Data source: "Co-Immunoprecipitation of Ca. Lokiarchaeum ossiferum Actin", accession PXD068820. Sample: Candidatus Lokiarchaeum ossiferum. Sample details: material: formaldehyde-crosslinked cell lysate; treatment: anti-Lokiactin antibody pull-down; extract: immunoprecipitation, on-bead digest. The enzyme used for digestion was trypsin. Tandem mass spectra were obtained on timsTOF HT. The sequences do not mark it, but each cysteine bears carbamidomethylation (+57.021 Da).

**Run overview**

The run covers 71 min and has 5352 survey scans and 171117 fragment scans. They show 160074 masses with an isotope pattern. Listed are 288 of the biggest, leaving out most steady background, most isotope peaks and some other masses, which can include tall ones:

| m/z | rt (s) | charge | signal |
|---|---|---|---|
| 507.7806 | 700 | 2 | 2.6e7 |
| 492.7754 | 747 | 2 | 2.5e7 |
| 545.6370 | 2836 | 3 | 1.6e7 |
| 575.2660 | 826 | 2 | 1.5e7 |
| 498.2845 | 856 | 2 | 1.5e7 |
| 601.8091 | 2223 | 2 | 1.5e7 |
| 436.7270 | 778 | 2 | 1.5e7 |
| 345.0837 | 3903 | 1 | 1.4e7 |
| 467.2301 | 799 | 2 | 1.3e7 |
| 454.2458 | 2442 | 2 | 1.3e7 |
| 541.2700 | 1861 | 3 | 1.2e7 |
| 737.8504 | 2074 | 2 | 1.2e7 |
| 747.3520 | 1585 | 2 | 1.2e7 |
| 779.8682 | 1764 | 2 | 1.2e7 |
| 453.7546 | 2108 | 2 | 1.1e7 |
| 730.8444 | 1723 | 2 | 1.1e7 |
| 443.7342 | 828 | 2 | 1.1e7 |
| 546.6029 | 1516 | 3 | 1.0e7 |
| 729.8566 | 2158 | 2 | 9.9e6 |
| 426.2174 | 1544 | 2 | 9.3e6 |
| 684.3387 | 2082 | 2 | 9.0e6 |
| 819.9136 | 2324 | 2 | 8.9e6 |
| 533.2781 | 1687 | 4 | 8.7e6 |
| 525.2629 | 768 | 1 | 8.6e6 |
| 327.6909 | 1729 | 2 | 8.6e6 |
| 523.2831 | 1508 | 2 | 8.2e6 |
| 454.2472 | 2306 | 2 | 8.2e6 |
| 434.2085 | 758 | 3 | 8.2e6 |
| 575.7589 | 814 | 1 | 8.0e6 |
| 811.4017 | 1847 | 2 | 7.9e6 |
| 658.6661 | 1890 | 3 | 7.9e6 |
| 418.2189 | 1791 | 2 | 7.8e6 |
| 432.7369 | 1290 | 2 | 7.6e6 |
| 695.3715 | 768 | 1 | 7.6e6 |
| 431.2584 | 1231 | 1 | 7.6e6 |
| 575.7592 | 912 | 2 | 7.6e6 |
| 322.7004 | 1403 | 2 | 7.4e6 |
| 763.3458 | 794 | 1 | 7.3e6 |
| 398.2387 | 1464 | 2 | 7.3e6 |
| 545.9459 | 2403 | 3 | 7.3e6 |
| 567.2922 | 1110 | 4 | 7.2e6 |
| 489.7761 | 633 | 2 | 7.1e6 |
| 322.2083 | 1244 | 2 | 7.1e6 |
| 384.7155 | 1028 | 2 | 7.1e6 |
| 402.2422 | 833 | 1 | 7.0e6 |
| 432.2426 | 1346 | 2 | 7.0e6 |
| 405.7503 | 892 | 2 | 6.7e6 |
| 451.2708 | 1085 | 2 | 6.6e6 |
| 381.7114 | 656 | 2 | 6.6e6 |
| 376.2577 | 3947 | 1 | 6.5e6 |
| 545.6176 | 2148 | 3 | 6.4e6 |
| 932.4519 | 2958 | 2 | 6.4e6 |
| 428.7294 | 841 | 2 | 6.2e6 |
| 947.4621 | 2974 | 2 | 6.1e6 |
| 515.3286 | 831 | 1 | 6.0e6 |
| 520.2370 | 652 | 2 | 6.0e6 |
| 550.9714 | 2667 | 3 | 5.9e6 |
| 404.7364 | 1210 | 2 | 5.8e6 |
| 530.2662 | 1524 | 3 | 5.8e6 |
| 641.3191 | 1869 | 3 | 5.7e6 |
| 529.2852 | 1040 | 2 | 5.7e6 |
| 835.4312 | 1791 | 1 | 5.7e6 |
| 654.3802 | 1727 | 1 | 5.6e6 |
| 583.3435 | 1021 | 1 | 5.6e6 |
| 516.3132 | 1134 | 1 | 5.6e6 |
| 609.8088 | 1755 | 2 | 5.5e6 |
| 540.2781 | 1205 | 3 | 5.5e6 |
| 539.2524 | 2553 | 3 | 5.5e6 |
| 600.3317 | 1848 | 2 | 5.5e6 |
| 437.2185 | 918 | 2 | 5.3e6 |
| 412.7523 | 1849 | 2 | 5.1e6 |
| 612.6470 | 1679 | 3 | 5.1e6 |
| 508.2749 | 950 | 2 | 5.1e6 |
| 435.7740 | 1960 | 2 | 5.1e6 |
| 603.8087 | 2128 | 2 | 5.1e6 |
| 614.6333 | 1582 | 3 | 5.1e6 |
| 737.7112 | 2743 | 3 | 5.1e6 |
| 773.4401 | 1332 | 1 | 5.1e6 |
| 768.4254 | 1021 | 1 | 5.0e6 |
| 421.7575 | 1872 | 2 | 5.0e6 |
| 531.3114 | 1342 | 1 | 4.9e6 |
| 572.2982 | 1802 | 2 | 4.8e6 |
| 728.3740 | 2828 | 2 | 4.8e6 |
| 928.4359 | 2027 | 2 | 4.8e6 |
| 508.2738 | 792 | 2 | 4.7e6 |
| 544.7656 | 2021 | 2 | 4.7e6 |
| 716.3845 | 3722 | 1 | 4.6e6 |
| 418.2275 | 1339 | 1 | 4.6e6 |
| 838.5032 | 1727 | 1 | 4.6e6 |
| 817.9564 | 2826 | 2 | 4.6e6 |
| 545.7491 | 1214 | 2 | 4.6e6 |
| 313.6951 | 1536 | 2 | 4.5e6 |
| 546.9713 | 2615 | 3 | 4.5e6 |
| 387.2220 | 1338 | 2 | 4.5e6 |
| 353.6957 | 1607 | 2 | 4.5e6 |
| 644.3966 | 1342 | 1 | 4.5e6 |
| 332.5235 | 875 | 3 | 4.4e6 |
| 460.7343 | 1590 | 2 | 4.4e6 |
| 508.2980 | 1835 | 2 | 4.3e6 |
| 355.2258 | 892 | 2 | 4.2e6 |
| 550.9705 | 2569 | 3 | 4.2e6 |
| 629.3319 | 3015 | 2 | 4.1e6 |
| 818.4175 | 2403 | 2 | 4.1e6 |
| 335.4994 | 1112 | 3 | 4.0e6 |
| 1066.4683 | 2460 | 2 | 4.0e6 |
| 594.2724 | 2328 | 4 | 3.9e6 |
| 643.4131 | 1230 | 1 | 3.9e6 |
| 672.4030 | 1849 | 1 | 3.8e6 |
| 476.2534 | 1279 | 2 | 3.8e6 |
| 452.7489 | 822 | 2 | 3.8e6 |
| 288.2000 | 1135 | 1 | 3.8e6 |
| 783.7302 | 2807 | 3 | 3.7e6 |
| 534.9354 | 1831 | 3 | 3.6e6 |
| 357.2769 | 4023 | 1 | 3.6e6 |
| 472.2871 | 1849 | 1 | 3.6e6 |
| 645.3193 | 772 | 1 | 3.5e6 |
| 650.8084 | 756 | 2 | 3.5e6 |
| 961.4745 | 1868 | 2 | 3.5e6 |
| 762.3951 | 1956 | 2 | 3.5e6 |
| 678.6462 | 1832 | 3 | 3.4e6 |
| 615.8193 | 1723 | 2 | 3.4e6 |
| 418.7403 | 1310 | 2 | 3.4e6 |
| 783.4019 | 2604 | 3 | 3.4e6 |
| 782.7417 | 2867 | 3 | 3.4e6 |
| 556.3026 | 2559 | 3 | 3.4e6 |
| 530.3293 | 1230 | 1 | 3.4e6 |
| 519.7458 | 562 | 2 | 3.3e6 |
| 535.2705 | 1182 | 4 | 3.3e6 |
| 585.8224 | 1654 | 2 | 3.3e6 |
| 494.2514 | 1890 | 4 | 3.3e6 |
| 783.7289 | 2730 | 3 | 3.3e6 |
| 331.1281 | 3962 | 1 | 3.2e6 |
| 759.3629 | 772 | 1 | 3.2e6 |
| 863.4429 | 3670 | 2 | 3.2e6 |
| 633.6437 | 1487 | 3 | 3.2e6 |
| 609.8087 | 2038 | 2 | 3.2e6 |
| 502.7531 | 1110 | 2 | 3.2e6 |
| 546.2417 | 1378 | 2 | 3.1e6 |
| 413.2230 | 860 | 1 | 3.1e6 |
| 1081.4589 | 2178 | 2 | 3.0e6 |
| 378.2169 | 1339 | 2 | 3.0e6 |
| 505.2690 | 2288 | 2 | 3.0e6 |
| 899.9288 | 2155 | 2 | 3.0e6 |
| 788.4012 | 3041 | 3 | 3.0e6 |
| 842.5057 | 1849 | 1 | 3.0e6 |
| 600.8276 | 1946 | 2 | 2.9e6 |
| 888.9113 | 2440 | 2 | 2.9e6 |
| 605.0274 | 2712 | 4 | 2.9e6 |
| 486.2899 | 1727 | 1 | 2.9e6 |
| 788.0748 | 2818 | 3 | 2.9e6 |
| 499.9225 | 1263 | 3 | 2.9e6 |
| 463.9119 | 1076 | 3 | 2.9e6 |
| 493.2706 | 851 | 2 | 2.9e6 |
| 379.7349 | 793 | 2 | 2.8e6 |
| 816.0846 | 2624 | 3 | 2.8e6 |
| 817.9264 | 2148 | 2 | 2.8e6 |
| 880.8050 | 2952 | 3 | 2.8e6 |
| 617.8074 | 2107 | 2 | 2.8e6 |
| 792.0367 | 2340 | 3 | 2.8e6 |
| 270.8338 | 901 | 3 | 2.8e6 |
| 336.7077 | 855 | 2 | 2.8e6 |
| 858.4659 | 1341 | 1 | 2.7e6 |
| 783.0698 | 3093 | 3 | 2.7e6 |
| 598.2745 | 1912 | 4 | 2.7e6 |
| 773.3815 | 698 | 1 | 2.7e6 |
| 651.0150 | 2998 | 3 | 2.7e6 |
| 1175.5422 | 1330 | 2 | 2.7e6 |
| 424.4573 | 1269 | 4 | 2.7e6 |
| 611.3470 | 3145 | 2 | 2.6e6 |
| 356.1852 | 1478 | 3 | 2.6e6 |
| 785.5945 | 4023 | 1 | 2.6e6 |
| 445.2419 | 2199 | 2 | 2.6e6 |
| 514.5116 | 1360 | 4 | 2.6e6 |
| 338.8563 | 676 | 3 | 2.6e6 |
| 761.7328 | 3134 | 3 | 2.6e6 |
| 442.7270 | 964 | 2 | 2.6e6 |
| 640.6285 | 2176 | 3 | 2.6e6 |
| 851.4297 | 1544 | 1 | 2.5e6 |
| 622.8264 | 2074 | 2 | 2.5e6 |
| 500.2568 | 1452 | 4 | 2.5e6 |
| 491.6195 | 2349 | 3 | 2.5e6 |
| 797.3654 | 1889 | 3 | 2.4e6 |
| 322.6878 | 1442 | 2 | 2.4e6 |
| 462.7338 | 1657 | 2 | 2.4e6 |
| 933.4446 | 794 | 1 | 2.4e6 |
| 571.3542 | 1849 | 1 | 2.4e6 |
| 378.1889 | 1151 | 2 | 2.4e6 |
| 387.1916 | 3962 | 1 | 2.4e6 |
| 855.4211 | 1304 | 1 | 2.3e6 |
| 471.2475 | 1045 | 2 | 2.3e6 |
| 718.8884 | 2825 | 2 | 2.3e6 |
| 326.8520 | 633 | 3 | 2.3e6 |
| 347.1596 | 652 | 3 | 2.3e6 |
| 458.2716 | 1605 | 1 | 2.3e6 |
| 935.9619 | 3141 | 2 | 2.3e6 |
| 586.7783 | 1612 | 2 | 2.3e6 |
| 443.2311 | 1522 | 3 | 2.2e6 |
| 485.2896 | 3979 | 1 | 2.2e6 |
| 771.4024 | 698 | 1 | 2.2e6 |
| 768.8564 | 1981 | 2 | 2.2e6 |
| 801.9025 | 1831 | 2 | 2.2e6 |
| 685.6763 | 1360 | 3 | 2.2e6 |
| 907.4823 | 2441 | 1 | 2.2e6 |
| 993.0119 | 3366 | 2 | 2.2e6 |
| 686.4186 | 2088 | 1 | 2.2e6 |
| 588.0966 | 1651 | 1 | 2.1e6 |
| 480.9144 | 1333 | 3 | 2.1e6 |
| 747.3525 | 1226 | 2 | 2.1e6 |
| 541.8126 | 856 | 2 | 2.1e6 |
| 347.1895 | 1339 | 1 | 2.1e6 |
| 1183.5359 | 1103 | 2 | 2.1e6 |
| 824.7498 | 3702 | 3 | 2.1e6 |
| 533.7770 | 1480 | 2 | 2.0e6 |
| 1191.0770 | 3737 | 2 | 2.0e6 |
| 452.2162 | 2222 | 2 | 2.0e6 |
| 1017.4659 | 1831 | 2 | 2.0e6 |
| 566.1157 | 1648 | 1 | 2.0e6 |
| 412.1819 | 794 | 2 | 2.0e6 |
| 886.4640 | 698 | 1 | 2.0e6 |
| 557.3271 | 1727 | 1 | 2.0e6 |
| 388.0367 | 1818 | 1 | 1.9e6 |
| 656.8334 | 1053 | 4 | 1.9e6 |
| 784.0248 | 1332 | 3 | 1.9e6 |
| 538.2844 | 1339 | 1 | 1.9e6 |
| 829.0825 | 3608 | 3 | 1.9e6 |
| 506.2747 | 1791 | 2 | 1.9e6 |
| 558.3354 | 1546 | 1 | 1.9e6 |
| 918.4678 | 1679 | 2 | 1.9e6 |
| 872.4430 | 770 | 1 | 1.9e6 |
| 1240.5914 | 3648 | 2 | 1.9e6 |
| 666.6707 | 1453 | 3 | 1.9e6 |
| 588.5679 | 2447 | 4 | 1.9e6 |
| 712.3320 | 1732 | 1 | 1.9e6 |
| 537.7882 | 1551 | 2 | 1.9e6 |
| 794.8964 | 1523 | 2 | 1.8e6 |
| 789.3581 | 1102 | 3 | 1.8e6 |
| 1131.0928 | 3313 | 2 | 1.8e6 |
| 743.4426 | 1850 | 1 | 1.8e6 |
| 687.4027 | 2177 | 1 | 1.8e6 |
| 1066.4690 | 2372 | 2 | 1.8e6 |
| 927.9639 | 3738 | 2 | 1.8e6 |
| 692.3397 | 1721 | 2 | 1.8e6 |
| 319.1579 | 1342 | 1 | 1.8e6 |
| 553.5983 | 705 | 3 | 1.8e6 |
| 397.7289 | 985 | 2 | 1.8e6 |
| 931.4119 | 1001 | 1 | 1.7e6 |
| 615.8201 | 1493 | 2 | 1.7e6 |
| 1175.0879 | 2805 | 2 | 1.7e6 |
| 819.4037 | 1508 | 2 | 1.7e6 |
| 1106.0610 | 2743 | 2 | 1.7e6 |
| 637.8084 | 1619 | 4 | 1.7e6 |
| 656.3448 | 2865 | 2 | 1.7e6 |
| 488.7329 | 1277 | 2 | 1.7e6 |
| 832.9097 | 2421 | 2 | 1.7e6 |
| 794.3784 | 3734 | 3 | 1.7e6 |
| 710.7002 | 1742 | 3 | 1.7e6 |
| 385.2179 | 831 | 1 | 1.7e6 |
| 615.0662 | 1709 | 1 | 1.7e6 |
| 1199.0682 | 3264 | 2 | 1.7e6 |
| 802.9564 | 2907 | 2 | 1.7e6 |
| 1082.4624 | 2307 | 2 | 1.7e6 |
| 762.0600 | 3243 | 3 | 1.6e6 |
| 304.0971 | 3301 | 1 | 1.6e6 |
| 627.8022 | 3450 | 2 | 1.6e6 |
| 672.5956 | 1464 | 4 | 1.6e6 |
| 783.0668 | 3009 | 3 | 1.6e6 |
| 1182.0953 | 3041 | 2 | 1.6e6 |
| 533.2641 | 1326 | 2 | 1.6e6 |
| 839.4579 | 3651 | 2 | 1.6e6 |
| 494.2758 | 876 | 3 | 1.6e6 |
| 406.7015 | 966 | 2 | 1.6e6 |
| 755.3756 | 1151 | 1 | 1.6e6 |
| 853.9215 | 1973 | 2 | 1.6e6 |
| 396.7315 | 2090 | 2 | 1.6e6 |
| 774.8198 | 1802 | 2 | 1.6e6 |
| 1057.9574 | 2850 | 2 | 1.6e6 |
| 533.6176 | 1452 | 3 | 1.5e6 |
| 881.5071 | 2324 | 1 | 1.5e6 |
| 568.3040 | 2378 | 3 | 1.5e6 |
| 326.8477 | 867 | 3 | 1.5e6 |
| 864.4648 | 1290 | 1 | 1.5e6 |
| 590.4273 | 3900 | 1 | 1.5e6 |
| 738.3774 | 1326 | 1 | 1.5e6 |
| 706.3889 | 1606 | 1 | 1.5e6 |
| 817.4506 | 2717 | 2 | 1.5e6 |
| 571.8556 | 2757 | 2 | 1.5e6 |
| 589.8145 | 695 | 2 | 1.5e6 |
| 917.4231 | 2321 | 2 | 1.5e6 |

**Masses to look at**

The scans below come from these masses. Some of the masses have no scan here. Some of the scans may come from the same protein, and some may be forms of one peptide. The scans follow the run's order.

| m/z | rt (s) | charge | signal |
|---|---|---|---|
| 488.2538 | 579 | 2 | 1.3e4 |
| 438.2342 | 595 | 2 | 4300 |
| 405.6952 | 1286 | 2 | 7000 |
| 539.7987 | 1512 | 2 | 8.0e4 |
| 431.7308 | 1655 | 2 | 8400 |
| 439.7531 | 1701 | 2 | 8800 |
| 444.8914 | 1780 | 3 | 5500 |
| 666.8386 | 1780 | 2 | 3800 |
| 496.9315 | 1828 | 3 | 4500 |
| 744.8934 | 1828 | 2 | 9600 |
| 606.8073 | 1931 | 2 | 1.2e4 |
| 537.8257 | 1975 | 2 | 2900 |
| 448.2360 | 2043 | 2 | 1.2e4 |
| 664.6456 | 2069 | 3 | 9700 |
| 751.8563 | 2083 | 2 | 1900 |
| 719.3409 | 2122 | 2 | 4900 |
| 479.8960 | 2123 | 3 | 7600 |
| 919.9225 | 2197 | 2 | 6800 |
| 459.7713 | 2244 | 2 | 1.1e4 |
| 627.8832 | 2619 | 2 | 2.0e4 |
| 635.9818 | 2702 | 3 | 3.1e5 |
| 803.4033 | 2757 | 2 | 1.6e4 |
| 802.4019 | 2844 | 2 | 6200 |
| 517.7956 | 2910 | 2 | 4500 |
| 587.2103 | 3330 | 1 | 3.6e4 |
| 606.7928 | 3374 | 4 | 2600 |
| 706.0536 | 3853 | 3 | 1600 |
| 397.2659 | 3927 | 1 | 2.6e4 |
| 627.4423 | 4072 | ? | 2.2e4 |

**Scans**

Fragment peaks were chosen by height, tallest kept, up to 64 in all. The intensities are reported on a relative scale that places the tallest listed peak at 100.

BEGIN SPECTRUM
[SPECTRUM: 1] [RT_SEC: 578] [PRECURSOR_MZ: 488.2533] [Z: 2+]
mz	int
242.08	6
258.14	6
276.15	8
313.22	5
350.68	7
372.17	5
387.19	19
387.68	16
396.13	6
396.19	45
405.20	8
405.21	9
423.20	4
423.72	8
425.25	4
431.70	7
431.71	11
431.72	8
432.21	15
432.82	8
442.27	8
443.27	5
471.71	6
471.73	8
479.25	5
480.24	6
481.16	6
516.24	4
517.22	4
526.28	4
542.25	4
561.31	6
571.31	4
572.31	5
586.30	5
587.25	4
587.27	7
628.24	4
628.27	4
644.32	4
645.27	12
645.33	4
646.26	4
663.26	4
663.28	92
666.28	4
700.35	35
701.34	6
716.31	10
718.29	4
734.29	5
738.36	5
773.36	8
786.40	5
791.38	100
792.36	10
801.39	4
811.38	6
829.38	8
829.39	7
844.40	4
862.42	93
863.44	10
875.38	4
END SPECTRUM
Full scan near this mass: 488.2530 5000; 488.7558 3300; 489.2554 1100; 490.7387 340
Suggested sequence: LAKEEEEK
Confidence: 0.99
Source protein: Methionine aminopeptidase (NEF87_004454, A0ABY6I018)
What each peak is: 258.14 = y2-18, 276.15 = y2, 313.22 = b3, 350.68 = b6^2, 387.19 = y3-18, 387.68 = y6-17^2, 396.19 = y6^2, 405.20 = y3, 423.20 = y7-17^2, 425.25 = b4-17, 431.71 = y7^2, 442.27 = b4, 479.25 = prec-18^2, 516.24 = y4-18, 517.22 = y4-17, 571.31 = b5, 645.27 = y5-18, 646.26 = y5-17, 663.28 = y5, 700.35 = b6, 773.36 = y6-18, 791.38 = y6, 811.38 = b7-18, 829.39 = b7, 844.40 = y7-18, 862.42 = y7

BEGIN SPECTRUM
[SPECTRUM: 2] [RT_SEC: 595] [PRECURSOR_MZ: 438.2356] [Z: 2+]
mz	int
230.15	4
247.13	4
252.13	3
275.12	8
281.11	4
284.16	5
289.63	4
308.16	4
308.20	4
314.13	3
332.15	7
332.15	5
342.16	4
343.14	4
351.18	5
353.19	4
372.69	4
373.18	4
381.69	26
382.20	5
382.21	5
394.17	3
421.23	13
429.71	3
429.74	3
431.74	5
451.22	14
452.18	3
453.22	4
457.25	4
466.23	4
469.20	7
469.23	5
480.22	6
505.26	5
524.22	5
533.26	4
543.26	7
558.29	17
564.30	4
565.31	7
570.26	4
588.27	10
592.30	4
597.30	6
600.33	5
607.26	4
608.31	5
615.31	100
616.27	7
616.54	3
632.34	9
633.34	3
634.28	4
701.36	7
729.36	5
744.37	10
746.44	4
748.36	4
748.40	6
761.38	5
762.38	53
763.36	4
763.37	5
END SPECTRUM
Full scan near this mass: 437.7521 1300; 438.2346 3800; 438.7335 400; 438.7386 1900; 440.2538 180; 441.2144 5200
Suggested sequence: IFGHHHK
Confidence: 0.99
Source protein: Ferredoxin--NADP reductase (NEF87_004805, A0ABY6HYA4)
What each peak is: 308.16 = y5^2, 332.15 = internal GHH, 342.16 = internal FGH, 373.18 = y6-17^2, 381.69 = y6^2, 421.23 = y3, 469.20 = internal GHHH, 558.29 = y4, 564.30 = a5, 592.30 = b5, 615.31 = y5, 701.36 = a6, 729.36 = b6, 762.38 = y6

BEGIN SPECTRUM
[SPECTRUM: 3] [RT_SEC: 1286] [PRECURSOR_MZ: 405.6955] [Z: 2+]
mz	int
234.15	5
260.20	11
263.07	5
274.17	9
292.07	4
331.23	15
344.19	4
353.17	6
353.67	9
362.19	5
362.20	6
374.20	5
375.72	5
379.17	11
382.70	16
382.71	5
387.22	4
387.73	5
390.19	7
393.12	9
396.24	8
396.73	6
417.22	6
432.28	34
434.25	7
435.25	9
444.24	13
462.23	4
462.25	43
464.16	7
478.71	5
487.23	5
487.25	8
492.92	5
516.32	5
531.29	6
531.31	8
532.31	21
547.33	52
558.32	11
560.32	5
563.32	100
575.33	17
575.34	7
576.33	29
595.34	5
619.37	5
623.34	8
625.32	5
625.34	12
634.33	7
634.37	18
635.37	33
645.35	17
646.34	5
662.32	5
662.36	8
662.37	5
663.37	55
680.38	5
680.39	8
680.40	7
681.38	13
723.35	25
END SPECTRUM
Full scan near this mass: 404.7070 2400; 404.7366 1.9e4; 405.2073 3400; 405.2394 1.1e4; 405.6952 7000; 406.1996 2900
Suggested sequence: SCMTALK
Confidence: 0.95
Source protein: Ferredoxin--NADP reductase (NEF87_004805, A0ABY6HYA4)
What each peak is: 260.20 = y2, 331.23 = y3, 353.17 = y6-18^2, 353.67 = y6-17^2, 362.19 = y6^2, 393.12 = internal CMT, 417.22 = internal MTAL, 432.28 = y4, 464.16 = internal CMTA, 563.32 = y5, 723.35 = y6

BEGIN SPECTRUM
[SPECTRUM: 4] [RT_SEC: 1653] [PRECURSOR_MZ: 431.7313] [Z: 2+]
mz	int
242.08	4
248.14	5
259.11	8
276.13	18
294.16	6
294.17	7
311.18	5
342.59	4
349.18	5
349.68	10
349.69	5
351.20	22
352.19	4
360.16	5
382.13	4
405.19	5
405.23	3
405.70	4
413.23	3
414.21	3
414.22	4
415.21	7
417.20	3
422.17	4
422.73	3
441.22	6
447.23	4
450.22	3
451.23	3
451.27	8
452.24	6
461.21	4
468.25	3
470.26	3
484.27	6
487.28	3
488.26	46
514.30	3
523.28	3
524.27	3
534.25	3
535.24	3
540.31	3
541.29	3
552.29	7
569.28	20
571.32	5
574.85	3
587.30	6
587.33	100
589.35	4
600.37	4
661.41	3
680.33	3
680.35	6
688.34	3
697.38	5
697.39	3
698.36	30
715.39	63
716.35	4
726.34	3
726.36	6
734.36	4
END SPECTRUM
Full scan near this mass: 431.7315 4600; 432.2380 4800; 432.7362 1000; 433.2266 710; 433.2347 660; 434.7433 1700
Suggested sequence: FQVHGFK
Confidence: 0.99
Source protein: Methionine aminopeptidase (NEF87_004454, A0ABY6I018)
What each peak is: 248.14 = a2, 259.11 = b2-17, 276.13 = b2, 294.17 = y5^2, 349.68 = y6-17^2, 351.20 = y3, 422.73 = prec-18^2, 488.26 = y4, 569.28 = b5, 587.33 = y5, 698.36 = y6-17, 715.39 = y6, 716.35 = b6

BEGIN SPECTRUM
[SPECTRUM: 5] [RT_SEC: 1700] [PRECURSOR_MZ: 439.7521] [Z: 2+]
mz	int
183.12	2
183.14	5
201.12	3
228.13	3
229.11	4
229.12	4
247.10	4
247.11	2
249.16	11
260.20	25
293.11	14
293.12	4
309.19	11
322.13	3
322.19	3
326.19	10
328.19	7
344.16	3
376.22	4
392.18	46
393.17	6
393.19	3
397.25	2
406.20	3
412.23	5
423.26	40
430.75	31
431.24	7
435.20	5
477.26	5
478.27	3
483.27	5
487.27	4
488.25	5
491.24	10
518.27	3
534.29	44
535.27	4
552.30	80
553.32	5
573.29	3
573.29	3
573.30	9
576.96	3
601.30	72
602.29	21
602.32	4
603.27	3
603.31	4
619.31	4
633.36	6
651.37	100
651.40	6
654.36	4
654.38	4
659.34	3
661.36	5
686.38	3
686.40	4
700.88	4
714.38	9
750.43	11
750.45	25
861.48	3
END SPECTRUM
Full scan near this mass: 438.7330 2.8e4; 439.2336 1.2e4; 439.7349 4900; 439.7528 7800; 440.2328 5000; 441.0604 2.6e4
Suggested sequence: QVVEYIK
Confidence: 0.98
Source protein: Methionine aminopeptidase (NEF87_004454, A0ABY6I018)
What each peak is: 201.12 = internal VE-28, 228.13 = b2, 229.12 = internal VE, 260.20 = y2, 293.11 = internal EY, 309.19 = b3-18, 326.19 = y5^2, 328.19 = internal VVE, 392.18 = internal VEY, 406.20 = internal EYI, 423.26 = y3, 430.75 = prec-18^2, 431.24 = prec-17^2, 534.29 = y4-18, 535.27 = y4-17, 552.30 = y4, 601.30 = b5-18, 602.29 = b5-17, 619.31 = b5, 633.36 = y5-18, 651.37 = y5, 714.38 = b6-18, 750.45 = y6

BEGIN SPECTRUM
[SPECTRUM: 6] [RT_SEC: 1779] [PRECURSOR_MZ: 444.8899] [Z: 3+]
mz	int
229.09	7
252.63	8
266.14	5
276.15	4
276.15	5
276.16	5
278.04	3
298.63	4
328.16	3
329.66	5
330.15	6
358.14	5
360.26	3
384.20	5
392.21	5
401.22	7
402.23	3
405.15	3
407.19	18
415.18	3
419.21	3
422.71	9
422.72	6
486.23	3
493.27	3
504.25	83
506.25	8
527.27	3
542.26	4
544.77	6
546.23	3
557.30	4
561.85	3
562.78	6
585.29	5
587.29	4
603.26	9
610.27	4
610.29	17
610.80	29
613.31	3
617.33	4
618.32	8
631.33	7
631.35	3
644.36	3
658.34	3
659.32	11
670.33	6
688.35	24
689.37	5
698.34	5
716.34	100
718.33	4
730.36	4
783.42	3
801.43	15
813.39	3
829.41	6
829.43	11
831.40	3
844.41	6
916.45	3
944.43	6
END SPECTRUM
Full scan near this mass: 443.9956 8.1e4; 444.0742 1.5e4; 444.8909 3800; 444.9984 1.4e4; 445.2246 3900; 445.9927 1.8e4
Suggested sequence: LMREEGIPMEK
Confidence: 0.99
Source protein: Ferredoxin--NADP reductase (NEF87_004805, A0ABY6HYA4)
What each peak is: 252.63 = y4^2, 276.16 = y2, 384.20 = b3-17, 407.19 = y3, 486.23 = y4-18, 504.25 = y4, 544.77 = y9^2, 610.29 = y10^2, 617.33 = y5, 659.32 = b5, 688.35 = a6, 698.34 = b6-18, 716.34 = b6, 801.43 = a7, 829.43 = b7

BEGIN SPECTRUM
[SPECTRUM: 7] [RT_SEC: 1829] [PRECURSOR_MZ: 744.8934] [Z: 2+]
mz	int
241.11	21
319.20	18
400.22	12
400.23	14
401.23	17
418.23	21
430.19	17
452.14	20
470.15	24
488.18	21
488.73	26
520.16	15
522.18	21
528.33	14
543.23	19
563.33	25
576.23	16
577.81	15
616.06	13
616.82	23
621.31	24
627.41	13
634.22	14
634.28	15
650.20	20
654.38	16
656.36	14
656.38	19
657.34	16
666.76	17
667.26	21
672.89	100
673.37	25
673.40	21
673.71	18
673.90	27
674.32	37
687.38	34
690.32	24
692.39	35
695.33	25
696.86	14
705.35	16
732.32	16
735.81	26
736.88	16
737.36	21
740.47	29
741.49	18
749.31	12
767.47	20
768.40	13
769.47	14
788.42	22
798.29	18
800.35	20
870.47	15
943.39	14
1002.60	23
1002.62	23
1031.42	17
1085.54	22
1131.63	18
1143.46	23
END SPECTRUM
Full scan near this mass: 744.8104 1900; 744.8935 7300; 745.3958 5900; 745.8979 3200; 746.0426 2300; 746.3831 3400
Suggested sequence: DNQEYVLVKPQR
Confidence: 0.90
Source protein: Ferredoxin--NADP reductase (NEF87_004805, A0ABY6HYA4)
What each peak is: 400.23 = y3, 470.15 = b4-17, 528.33 = y4, 627.41 = y5, 687.38 = y11^2, 740.47 = y6, 749.31 = b6, 1002.62 = y8, 1131.63 = y9

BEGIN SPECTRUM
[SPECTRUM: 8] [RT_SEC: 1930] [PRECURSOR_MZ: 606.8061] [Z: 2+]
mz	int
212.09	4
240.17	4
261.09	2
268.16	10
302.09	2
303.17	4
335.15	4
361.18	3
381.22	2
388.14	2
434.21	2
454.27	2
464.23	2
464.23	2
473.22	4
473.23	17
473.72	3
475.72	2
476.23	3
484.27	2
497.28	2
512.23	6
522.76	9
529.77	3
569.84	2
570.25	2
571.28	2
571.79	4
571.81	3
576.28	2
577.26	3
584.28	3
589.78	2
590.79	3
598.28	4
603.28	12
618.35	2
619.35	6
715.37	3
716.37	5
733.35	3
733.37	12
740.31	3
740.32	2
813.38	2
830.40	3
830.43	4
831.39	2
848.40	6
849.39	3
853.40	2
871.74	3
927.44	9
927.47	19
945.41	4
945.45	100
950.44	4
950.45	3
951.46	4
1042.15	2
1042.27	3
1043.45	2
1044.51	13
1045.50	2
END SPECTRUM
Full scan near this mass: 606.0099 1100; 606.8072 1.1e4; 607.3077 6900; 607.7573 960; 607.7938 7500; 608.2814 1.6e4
Suggested sequence: APVPDDAIVCR
Confidence: 0.99
Source protein: Ferredoxin--NADP reductase (NEF87_004805, A0ABY6HYA4)
What each peak is: 240.17 = a3, 335.15 = y2, 464.23 = y8-18^2, 473.23 = y8^2, 522.76 = y9^2, 571.28 = y10^2, 577.26 = b6-18, 598.28 = prec-17^2, 618.35 = y5, 733.37 = y6, 848.40 = y7, 927.44 = y8-18, 945.45 = y8, 1044.51 = y9

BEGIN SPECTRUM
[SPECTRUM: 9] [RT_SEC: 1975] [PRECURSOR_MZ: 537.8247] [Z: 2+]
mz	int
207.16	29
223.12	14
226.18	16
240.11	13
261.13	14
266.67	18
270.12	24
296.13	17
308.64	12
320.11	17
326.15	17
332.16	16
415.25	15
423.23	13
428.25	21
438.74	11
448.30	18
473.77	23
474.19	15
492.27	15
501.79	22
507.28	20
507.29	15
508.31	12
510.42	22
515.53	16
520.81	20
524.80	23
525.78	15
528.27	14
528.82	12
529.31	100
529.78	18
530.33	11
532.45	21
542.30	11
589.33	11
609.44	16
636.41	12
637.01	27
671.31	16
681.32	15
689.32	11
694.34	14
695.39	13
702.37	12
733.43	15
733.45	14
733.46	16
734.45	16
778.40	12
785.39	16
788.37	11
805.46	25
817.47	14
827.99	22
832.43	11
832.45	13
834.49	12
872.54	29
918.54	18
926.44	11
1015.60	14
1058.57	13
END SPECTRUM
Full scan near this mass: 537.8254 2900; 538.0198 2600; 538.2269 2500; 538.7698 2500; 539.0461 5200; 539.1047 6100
Suggested sequence: RLGVPIYTR
Confidence: 0.90
Source protein: Ferredoxin--NADP reductase (NEF87_004805, A0ABY6HYA4)
What each peak is: 528.82 = prec-18^2, 529.31 = prec-17^2, 636.41 = b6, 805.46 = y7, 918.54 = y8

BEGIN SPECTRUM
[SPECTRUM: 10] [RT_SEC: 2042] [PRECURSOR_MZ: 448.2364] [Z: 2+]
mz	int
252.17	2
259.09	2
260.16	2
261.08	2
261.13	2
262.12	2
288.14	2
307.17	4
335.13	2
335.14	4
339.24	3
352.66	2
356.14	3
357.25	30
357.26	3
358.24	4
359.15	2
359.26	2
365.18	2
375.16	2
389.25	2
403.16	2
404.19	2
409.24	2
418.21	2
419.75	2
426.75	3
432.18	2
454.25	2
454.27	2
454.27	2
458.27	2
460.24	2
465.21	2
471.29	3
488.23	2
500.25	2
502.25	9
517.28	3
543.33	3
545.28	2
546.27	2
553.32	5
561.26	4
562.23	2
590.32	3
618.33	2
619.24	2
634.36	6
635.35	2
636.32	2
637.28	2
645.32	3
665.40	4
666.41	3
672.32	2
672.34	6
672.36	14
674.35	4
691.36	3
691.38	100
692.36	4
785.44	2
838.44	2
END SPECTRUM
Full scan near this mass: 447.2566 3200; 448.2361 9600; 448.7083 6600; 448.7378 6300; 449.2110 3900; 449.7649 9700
Suggested sequence: GFGYNPIK
Confidence: 0.99
Source protein: Methionine aminopeptidase (NEF87_004454, A0ABY6I018)
What each peak is: 262.12 = b3, 335.14 = internal GYN, 357.25 = y3, 432.18 = internal GYNP, 454.27 = y4-17, 471.29 = y4, 619.24 = b6-17, 634.36 = y5, 674.35 = y6-17, 691.38 = y6, 838.44 = y7

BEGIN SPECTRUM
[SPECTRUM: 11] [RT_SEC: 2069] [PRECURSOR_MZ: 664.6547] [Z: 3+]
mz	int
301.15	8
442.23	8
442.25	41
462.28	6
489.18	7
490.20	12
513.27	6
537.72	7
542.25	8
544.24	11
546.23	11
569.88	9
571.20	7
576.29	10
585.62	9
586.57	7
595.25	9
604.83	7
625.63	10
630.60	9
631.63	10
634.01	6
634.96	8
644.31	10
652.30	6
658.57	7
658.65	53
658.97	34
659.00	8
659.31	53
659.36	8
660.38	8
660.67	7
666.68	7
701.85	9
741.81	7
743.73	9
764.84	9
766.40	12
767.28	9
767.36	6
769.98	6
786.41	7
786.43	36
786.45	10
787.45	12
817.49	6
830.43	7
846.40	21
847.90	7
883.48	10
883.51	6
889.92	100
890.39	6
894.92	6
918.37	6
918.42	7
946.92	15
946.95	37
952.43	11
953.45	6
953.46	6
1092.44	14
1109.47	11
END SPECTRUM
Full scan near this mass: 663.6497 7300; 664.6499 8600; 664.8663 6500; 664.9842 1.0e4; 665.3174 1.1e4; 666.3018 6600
Suggested sequence: VNSCEGHPDLPPIDSQVK
Confidence: 0.90
Source protein: Ferredoxin--NADP reductase (NEF87_004805, A0ABY6HYA4)
What each peak is: 301.15 = b3, 442.25 = y8^2, 546.23 = b10-18^2, 576.29 = y5, 595.25 = b11-17^2, 604.83 = y11^2, 631.63 = y17^3, 658.65 = prec-18^3, 658.97 = prec-17^3, 659.31 = prec-17^3 M+1, 766.40 = y14^2, 767.28 = b7-17, 786.43 = y7, 846.40 = y15^2, 883.48 = y8, 889.92 = y16^2, 946.95 = y17^2, 1092.44 = b10-17, 1109.47 = b10

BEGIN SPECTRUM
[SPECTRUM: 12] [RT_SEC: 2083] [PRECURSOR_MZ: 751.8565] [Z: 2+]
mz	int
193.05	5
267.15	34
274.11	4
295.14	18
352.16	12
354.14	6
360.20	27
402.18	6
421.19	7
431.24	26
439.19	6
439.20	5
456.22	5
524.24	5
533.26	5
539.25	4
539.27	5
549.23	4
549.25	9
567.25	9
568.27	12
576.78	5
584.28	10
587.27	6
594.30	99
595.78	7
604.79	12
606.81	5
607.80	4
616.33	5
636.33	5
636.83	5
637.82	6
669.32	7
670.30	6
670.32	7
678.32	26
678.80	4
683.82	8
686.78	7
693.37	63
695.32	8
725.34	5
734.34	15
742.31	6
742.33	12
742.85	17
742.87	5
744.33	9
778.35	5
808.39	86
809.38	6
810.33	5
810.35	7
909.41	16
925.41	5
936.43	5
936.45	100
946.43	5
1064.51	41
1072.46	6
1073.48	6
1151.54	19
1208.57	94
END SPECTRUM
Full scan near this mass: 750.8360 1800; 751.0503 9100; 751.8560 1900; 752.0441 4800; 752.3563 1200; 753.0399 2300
Suggested sequence: FFGSQQDVYAGQR
Confidence: 0.99
Source protein: Ferredoxin--NADP reductase (NEF87_004805, A0ABY6HYA4)
What each peak is: 267.15 = a2, 295.14 = b2, 352.16 = b3, 360.20 = y3, 421.19 = b4-18, 431.24 = y4, 439.20 = b4, 524.24 = y9-17^2, 549.25 = b5-18, 567.25 = b5, 594.30 = y5, 595.78 = y11-18^2, 604.79 = y11^2, 669.32 = y12-18^2, 678.32 = y12^2, 693.37 = y6, 695.32 = b6, 742.85 = prec-18^2, 808.39 = y7, 810.35 = b7, 909.41 = b8, 936.45 = y8, 1064.51 = y9, 1072.46 = b9, 1151.54 = y10, 1208.57 = y11

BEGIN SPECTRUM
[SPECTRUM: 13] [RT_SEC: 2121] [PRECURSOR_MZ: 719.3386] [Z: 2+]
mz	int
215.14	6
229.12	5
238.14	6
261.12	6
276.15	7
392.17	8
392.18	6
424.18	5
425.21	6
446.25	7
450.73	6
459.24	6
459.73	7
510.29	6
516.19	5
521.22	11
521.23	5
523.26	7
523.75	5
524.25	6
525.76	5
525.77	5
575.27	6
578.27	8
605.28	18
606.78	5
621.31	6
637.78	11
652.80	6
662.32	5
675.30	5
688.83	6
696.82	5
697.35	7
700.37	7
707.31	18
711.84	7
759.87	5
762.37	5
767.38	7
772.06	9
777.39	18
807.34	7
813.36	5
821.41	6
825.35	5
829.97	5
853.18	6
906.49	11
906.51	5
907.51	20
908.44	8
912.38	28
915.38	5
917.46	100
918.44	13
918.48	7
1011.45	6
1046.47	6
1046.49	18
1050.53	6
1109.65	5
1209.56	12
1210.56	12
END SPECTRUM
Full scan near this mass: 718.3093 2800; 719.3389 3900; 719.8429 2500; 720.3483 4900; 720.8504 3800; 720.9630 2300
Suggested sequence: VEYEPIEMYHK
Confidence: 0.99
Source protein: Ferredoxin--NADP reductase (NEF87_004805, A0ABY6HYA4)
What each peak is: 229.12 = b2, 392.18 = b3, 459.24 = y7^2, 521.22 = b4, 523.75 = y8^2, 524.25 = y8^2 M+1, 578.27 = y4, 605.28 = y9^2, 707.31 = y5, 917.46 = y7, 1046.49 = y8, 1209.56 = y9

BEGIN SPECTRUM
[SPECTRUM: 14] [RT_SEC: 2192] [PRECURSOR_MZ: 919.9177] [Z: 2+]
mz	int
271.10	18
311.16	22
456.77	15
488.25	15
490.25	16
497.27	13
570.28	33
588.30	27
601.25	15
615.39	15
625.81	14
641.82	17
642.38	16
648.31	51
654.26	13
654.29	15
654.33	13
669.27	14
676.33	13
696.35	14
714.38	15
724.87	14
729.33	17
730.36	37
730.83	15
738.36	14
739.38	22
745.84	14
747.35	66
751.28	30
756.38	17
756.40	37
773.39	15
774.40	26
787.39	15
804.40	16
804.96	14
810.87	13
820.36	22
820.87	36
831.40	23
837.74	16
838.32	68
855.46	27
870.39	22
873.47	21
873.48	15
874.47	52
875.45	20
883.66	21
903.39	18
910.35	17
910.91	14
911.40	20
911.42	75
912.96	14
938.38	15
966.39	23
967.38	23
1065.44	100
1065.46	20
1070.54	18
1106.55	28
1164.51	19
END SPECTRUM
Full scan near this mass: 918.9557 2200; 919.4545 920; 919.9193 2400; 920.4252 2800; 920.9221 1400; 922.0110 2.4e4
Suggested sequence: VTQGTTSVVQSFN[Ammonia-loss]RGDC
Confidence: 0.70
What each peak is: 570.28 = b6-18, 588.30 = b6, 751.28 = y6, 756.40 = b8-18, 773.39 = b15^2, 774.40 = b8, 810.87 = y15-18^2, 838.32 = y7, 855.46 = b9-18, 870.39 = y16^2, 873.47 = b9, 910.91 = prec-18^2, 911.40 = prec-17^2, 966.39 = y8, 1065.44 = y9, 1070.54 = b11-18, 1164.51 = y10

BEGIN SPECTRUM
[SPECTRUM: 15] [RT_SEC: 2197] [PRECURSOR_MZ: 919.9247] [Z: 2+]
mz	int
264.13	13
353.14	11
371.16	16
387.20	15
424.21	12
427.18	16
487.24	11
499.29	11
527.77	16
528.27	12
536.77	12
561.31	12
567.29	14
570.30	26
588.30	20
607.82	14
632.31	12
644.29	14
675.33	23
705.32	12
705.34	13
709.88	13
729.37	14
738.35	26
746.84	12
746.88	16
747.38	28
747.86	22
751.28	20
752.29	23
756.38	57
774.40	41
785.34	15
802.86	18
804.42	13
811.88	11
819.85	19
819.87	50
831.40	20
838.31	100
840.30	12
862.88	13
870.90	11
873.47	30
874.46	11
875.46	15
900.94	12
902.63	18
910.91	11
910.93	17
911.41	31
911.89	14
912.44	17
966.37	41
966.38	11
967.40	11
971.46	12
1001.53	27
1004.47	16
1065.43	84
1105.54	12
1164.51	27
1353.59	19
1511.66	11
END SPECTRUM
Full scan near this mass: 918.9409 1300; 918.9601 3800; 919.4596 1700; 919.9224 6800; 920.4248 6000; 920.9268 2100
Suggested sequence: VTQGTTSVVQSFN[Ammonia-loss]RGDC
Confidence: 0.35
What each peak is: 570.30 = b6-18, 588.30 = b6, 675.33 = b7, 746.84 = y14-18^2, 751.28 = y6, 756.38 = b8-18, 774.40 = b8, 819.87 = y15^2, 838.31 = y7, 873.47 = b9, 910.91 = prec-18^2, 911.41 = prec-17^2, 966.37 = y8, 1001.53 = b10, 1065.43 = y9, 1164.51 = y10

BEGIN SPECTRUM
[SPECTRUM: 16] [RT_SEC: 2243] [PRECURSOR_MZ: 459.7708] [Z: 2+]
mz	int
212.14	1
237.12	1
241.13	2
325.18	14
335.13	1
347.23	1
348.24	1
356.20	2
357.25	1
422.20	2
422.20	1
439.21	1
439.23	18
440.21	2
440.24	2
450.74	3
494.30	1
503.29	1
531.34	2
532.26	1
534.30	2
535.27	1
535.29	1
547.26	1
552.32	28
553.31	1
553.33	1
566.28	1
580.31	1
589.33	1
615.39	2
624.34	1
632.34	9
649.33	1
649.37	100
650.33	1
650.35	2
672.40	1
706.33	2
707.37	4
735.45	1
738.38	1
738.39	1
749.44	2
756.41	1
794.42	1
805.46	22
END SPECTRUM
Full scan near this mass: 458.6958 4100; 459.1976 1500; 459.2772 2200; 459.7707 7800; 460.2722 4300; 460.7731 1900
Suggested sequence: LGVPIYTR
Confidence: 0.99
Source protein: Ferredoxin--NADP reductase (NEF87_004805, A0ABY6HYA4)
What each peak is: 325.18 = y5^2, 422.20 = y3-17, 439.23 = y3, 534.30 = y4-18, 535.29 = y4-17, 552.32 = y4, 632.34 = y5-17, 649.37 = y5, 805.46 = y7

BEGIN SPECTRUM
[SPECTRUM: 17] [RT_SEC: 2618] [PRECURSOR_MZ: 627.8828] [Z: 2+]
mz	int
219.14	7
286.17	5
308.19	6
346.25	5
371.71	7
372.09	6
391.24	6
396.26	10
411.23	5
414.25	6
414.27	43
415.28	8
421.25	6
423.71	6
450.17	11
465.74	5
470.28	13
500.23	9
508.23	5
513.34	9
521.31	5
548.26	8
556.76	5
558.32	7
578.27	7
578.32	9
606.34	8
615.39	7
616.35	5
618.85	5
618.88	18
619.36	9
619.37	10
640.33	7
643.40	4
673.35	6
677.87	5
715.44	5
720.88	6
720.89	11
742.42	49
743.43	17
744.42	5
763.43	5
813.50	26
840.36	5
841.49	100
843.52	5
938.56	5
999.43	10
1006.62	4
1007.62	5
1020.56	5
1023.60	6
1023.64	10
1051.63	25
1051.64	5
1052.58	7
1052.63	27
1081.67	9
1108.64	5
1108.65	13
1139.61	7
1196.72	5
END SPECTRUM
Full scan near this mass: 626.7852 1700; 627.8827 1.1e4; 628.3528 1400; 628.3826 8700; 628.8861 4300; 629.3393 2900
Suggested sequence: RPIFVEVPLGK
Confidence: 0.98
Source protein: Ferredoxin--NADP reductase (NEF87_004805, A0ABY6HYA4)
What each peak is: 371.71 = b6^2, 396.26 = y4-18, 414.27 = y4, 421.25 = b7^2, 513.34 = y5, 618.88 = prec-18^2, 619.37 = prec-17^2, 742.42 = b6, 813.50 = a7, 841.49 = b7, 938.56 = b8, 1023.64 = a9, 1051.63 = b9, 1052.63 = b9 M+1, 1108.65 = b10

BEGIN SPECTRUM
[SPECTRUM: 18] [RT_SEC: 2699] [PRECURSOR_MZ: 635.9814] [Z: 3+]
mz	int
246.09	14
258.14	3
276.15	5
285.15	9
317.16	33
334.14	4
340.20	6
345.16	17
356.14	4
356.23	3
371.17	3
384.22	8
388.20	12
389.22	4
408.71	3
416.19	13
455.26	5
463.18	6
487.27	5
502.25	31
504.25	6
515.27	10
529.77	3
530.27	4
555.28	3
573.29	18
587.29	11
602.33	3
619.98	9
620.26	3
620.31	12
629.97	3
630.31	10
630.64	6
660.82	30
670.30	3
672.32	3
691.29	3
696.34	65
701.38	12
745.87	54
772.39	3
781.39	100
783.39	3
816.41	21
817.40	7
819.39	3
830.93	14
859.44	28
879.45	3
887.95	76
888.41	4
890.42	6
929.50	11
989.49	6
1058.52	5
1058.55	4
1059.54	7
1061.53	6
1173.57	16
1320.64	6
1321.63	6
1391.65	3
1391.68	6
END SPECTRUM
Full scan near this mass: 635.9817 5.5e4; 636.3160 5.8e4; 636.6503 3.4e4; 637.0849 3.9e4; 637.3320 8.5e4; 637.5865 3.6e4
Suggested sequence: NMPKLAKIDEVM[Dioxidation]NNEK
Confidence: 0.25
Other possibilities: M[Oxidation]SKYNHLHDDLNFKK, probability 0.05
Source protein: Thioredoxin domain-containing protein (NEF87_001113, A0ABY6HMT9), if the peptide is right
What each peak is (top candidate): 246.09 = b2, 258.14 = y2-18, 276.15 = y2, 334.14 = y5^2, 629.97 = prec-18^3, 630.31 = prec-17^3, 830.93 = y14^2

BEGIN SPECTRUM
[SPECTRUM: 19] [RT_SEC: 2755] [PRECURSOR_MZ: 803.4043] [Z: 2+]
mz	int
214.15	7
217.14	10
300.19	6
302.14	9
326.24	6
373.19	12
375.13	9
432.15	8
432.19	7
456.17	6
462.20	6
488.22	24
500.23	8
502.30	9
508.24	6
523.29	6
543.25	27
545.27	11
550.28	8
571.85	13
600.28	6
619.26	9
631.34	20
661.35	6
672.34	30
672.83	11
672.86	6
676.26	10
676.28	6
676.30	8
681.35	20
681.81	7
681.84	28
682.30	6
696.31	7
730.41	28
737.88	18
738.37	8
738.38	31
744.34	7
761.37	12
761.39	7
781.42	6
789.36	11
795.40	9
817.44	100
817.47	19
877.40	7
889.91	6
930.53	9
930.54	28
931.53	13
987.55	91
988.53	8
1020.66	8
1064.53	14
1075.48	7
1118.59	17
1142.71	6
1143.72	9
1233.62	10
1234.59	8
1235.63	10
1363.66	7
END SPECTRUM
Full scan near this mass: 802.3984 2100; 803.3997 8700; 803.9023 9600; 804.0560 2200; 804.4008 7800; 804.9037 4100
Suggested sequence: MLQDMGISVEQNLK
Confidence: 0.99
Source protein: Ferredoxin--NADP reductase (NEF87_004805, A0ABY6HYA4)
What each peak is: 217.14 = a2, 373.19 = b3, 375.13 = internal QDM, 488.22 = b4, 502.30 = y4, 619.26 = b5, 631.34 = y5, 672.34 = y12-18^2, 672.83 = y12-17^2, 676.28 = b6, 681.35 = y12^2, 730.41 = y6, 737.88 = y13^2, 738.38 = y13^2 M+1, 761.37 = a7, 789.36 = b7, 817.44 = y7, 930.53 = y8, 987.55 = y9, 1118.59 = y10, 1233.62 = y11

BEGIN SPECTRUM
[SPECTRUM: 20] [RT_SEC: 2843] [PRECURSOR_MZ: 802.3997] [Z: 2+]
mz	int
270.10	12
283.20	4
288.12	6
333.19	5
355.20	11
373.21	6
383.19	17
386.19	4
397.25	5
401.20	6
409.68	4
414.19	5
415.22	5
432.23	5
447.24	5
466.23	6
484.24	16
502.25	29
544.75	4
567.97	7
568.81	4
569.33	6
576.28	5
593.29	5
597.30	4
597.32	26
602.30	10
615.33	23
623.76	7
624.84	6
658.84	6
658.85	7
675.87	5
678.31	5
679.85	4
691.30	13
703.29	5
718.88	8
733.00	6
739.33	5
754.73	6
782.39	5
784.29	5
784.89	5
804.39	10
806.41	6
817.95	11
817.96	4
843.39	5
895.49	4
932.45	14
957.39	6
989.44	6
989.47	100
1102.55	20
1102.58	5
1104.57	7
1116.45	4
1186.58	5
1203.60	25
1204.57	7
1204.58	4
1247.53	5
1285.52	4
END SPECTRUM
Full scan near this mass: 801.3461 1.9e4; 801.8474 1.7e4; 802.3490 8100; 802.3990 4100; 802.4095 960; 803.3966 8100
Suggested sequence: AESITIGQLDENWK
Confidence: 0.99
Source protein: Ferredoxin--NADP reductase (NEF87_004805, A0ABY6HYA4)
What each peak is: 270.10 = b3-18, 288.12 = b3, 333.19 = y2, 373.21 = a4, 383.19 = b4-18, 401.20 = b4, 447.24 = y3, 484.24 = b5-18, 502.25 = b5, 576.28 = y4, 593.29 = y10-18^2, 597.32 = b6-18, 602.30 = y10^2, 615.33 = b6, 658.85 = y11^2, 691.30 = y5, 782.39 = b8-18, 804.39 = y6, 895.49 = b9-18, 932.45 = y7, 989.47 = y8, 1102.55 = y9, 1186.58 = y10-17, 1203.60 = y10

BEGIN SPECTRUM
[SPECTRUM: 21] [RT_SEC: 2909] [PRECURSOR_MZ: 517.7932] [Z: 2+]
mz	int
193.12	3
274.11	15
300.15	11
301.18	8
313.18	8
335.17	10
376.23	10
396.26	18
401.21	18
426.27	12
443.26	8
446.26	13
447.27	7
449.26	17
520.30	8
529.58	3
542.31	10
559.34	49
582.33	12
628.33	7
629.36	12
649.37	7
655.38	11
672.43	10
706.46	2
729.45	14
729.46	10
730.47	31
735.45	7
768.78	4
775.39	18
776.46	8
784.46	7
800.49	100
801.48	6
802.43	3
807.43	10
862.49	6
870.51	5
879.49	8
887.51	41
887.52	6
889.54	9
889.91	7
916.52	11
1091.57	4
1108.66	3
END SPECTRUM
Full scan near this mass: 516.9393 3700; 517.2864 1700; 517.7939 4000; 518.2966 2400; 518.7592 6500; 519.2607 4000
Suggested sequence: FSAGILADIK
Confidence: 0.99
Source protein: Thioredoxin domain-containing protein (NEF87_001113, A0ABY6HMT9)
What each peak is: 300.15 = internal LAD, 446.26 = y4, 559.34 = y5, 672.43 = y6, 729.45 = y7, 775.39 = b8, 800.49 = y8, 870.51 = y9-17, 887.52 = y9

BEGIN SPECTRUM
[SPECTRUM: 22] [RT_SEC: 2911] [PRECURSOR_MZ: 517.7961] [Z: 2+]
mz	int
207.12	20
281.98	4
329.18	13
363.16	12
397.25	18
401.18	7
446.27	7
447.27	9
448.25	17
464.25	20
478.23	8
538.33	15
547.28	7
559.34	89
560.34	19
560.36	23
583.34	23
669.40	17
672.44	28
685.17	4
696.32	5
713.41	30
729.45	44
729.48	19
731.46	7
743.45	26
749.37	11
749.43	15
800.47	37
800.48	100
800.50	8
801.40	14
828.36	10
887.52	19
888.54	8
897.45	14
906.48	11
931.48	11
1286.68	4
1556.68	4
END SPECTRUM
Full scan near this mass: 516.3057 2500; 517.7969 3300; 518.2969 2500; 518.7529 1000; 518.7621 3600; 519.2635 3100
Same precursor as scan 21 and at about the same time. The peaks in common include scan 21's y4, y5, y6, y7, y8 and y9.
Suggested sequence: FSAGILADIK
Confidence: 0.99
Source protein: Thioredoxin domain-containing protein (NEF87_001113, A0ABY6HMT9)
What each peak is: 207.12 = a2, 363.16 = b4, 446.27 = y4, 559.34 = y5, 672.44 = y6, 729.45 = y7, 800.48 = y8, 887.52 = y9

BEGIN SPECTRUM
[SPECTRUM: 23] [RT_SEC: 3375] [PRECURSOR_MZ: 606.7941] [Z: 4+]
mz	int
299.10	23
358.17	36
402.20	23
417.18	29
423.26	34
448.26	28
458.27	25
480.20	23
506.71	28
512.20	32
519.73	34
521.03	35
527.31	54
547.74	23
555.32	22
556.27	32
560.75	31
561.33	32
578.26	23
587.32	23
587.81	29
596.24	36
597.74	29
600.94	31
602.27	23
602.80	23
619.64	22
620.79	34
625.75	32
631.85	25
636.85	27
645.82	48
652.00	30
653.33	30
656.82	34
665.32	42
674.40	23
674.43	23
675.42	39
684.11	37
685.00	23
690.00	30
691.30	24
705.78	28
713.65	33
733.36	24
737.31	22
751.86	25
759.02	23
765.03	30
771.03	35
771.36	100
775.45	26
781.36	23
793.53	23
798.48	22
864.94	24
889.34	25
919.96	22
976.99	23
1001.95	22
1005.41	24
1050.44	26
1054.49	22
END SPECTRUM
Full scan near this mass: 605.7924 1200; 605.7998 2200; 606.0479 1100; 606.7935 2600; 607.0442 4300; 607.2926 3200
Suggested sequence: IDENPEHTDTVEEEILHYLK
Confidence: 0.90
Source protein: Thioredoxin domain-containing protein (NEF87_001113, A0ABY6HMT9)
What each peak is: 358.17 = b3, 423.26 = y3, 458.27 = y7^2, 587.32 = y9^2, 636.85 = y10^2, 771.03 = y19^3, 919.96 = y15-17^2, 976.99 = y16^2

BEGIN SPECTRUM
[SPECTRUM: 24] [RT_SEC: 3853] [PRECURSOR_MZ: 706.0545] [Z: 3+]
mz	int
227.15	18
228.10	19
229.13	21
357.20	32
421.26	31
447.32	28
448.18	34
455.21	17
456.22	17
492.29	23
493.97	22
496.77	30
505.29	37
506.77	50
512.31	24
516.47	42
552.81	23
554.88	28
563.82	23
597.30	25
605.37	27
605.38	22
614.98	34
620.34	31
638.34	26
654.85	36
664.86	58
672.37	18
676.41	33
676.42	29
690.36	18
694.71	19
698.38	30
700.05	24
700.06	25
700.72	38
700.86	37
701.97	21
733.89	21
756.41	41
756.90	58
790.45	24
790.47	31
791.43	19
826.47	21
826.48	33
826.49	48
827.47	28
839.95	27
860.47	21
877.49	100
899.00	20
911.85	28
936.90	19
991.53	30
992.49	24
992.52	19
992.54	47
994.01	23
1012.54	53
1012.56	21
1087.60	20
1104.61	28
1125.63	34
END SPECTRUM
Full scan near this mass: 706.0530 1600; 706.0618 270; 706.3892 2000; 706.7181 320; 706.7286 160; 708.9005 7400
Suggested sequence: KLENVEIWLNSNALAVFR
Confidence: 0.99
Source protein: Ferredoxin--NADP reductase (NEF87_004805, A0ABY6HYA4)
What each peak is: 357.20 = b6^2, 421.26 = y3, 492.29 = y4, 506.77 = b8^2, 552.81 = y10^2, 605.38 = y5, 620.34 = b10^2, 654.85 = b11-18^2, 676.41 = y6, 700.06 = prec-18^3, 756.41 = b13^2, 756.90 = b13^2 M+1, 790.45 = y7, 826.47 = b7, 839.95 = b15-17^2, 860.47 = y8-17, 877.49 = y8, 991.53 = y9, 1012.54 = b8, 1087.60 = y10-17, 1104.61 = y10, 1125.63 = b9

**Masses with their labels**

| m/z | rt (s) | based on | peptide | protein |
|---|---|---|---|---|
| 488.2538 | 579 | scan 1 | LAKEEEEK | Methionine aminopeptidase (A0ABY6I018) |
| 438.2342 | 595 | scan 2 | IFGHHHK | Ferredoxin--NADP reductase (A0ABY6HYA4) |
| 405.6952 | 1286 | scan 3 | SCMTALK | Ferredoxin--NADP reductase (A0ABY6HYA4) |
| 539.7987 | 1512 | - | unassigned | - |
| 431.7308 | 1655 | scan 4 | FQVHGFK | Methionine aminopeptidase (A0ABY6I018) |
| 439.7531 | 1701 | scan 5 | QVVEYIK | Methionine aminopeptidase (A0ABY6I018) |
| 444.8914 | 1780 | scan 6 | LMREEGIPMEK | Ferredoxin--NADP reductase (A0ABY6HYA4) |
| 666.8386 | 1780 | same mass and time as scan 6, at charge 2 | LMREEGIPMEK | Ferredoxin--NADP reductase (A0ABY6HYA4) |
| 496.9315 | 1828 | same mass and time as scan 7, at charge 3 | DNQEYVLVKPQR | Ferredoxin--NADP reductase (A0ABY6HYA4) |
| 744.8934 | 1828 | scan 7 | DNQEYVLVKPQR | Ferredoxin--NADP reductase (A0ABY6HYA4) |
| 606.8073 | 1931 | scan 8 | APVPDDAIVCR | Ferredoxin--NADP reductase (A0ABY6HYA4) |
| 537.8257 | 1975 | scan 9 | RLGVPIYTR | Ferredoxin--NADP reductase (A0ABY6HYA4) |
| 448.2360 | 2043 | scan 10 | GFGYNPIK | Methionine aminopeptidase (A0ABY6I018) |
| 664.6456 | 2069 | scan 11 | VNSCEGHPDLPPIDSQVK | Ferredoxin--NADP reductase (A0ABY6HYA4) |
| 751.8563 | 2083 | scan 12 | FFGSQQDVYAGQR | Ferredoxin--NADP reductase (A0ABY6HYA4) |
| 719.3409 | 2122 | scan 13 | VEYEPIEMYHK | Ferredoxin--NADP reductase (A0ABY6HYA4) |
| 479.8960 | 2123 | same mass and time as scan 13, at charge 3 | VEYEPIEMYHK | Ferredoxin--NADP reductase (A0ABY6HYA4) |
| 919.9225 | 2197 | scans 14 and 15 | VTQGTTSVVQSFN[Ammonia-loss]RGDC (uncertain) | - |
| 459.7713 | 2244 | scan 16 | LGVPIYTR | Ferredoxin--NADP reductase (A0ABY6HYA4) |
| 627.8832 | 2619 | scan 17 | RPIFVEVPLGK | Ferredoxin--NADP reductase (A0ABY6HYA4) |
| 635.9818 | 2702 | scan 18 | NMPKLAKIDEVM[Dioxidation]NNEK (only a guess) | Thioredoxin domain-containing protein (A0ABY6HMT9), if the peptide is right |
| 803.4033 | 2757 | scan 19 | MLQDMGISVEQNLK | Ferredoxin--NADP reductase (A0ABY6HYA4) |
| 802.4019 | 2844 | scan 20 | AESITIGQLDENWK | Ferredoxin--NADP reductase (A0ABY6HYA4) |
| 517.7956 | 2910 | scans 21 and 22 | FSAGILADIK | Thioredoxin domain-containing protein (A0ABY6HMT9) |
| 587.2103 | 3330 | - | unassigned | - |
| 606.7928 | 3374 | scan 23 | IDENPEHTDTVEEEILHYLK | Thioredoxin domain-containing protein (A0ABY6HMT9) |
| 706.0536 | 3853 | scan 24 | KLENVEIWLNSNALAVFR | Ferredoxin--NADP reductase (A0ABY6HYA4) |
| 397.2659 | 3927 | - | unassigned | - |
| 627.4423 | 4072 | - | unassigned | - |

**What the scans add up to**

- Scans 1, 4, 5 and 10: 4 peptides of Methionine aminopeptidase (NEF87_004454, A0ABY6I018). These scans cover residues 31-38, 56-62, 184-191 and 201-207 of its 337 residues.
- Scans 2, 3, 6, 7, 8, 9, 11, 12, 13, 16, 17, 19, 20 and 24: 14 peptides of Ferredoxin--NADP reductase (NEF87_004805, A0ABY6HYA4). These scans cover residues 48-54, 82-88, 93-110, 164-176, 190-207, 216-227, 315-323, 335-348, 411-424, 590-611, 657-667 and 674-684 of its 694 residues.
- Scans 21, 22 and 23: 2 peptides of Thioredoxin domain-containing protein (NEF87_001113, A0ABY6HMT9). These scans cover residues 89-98 and 147-166 of its 166 residues. Scan 18 may belong here too.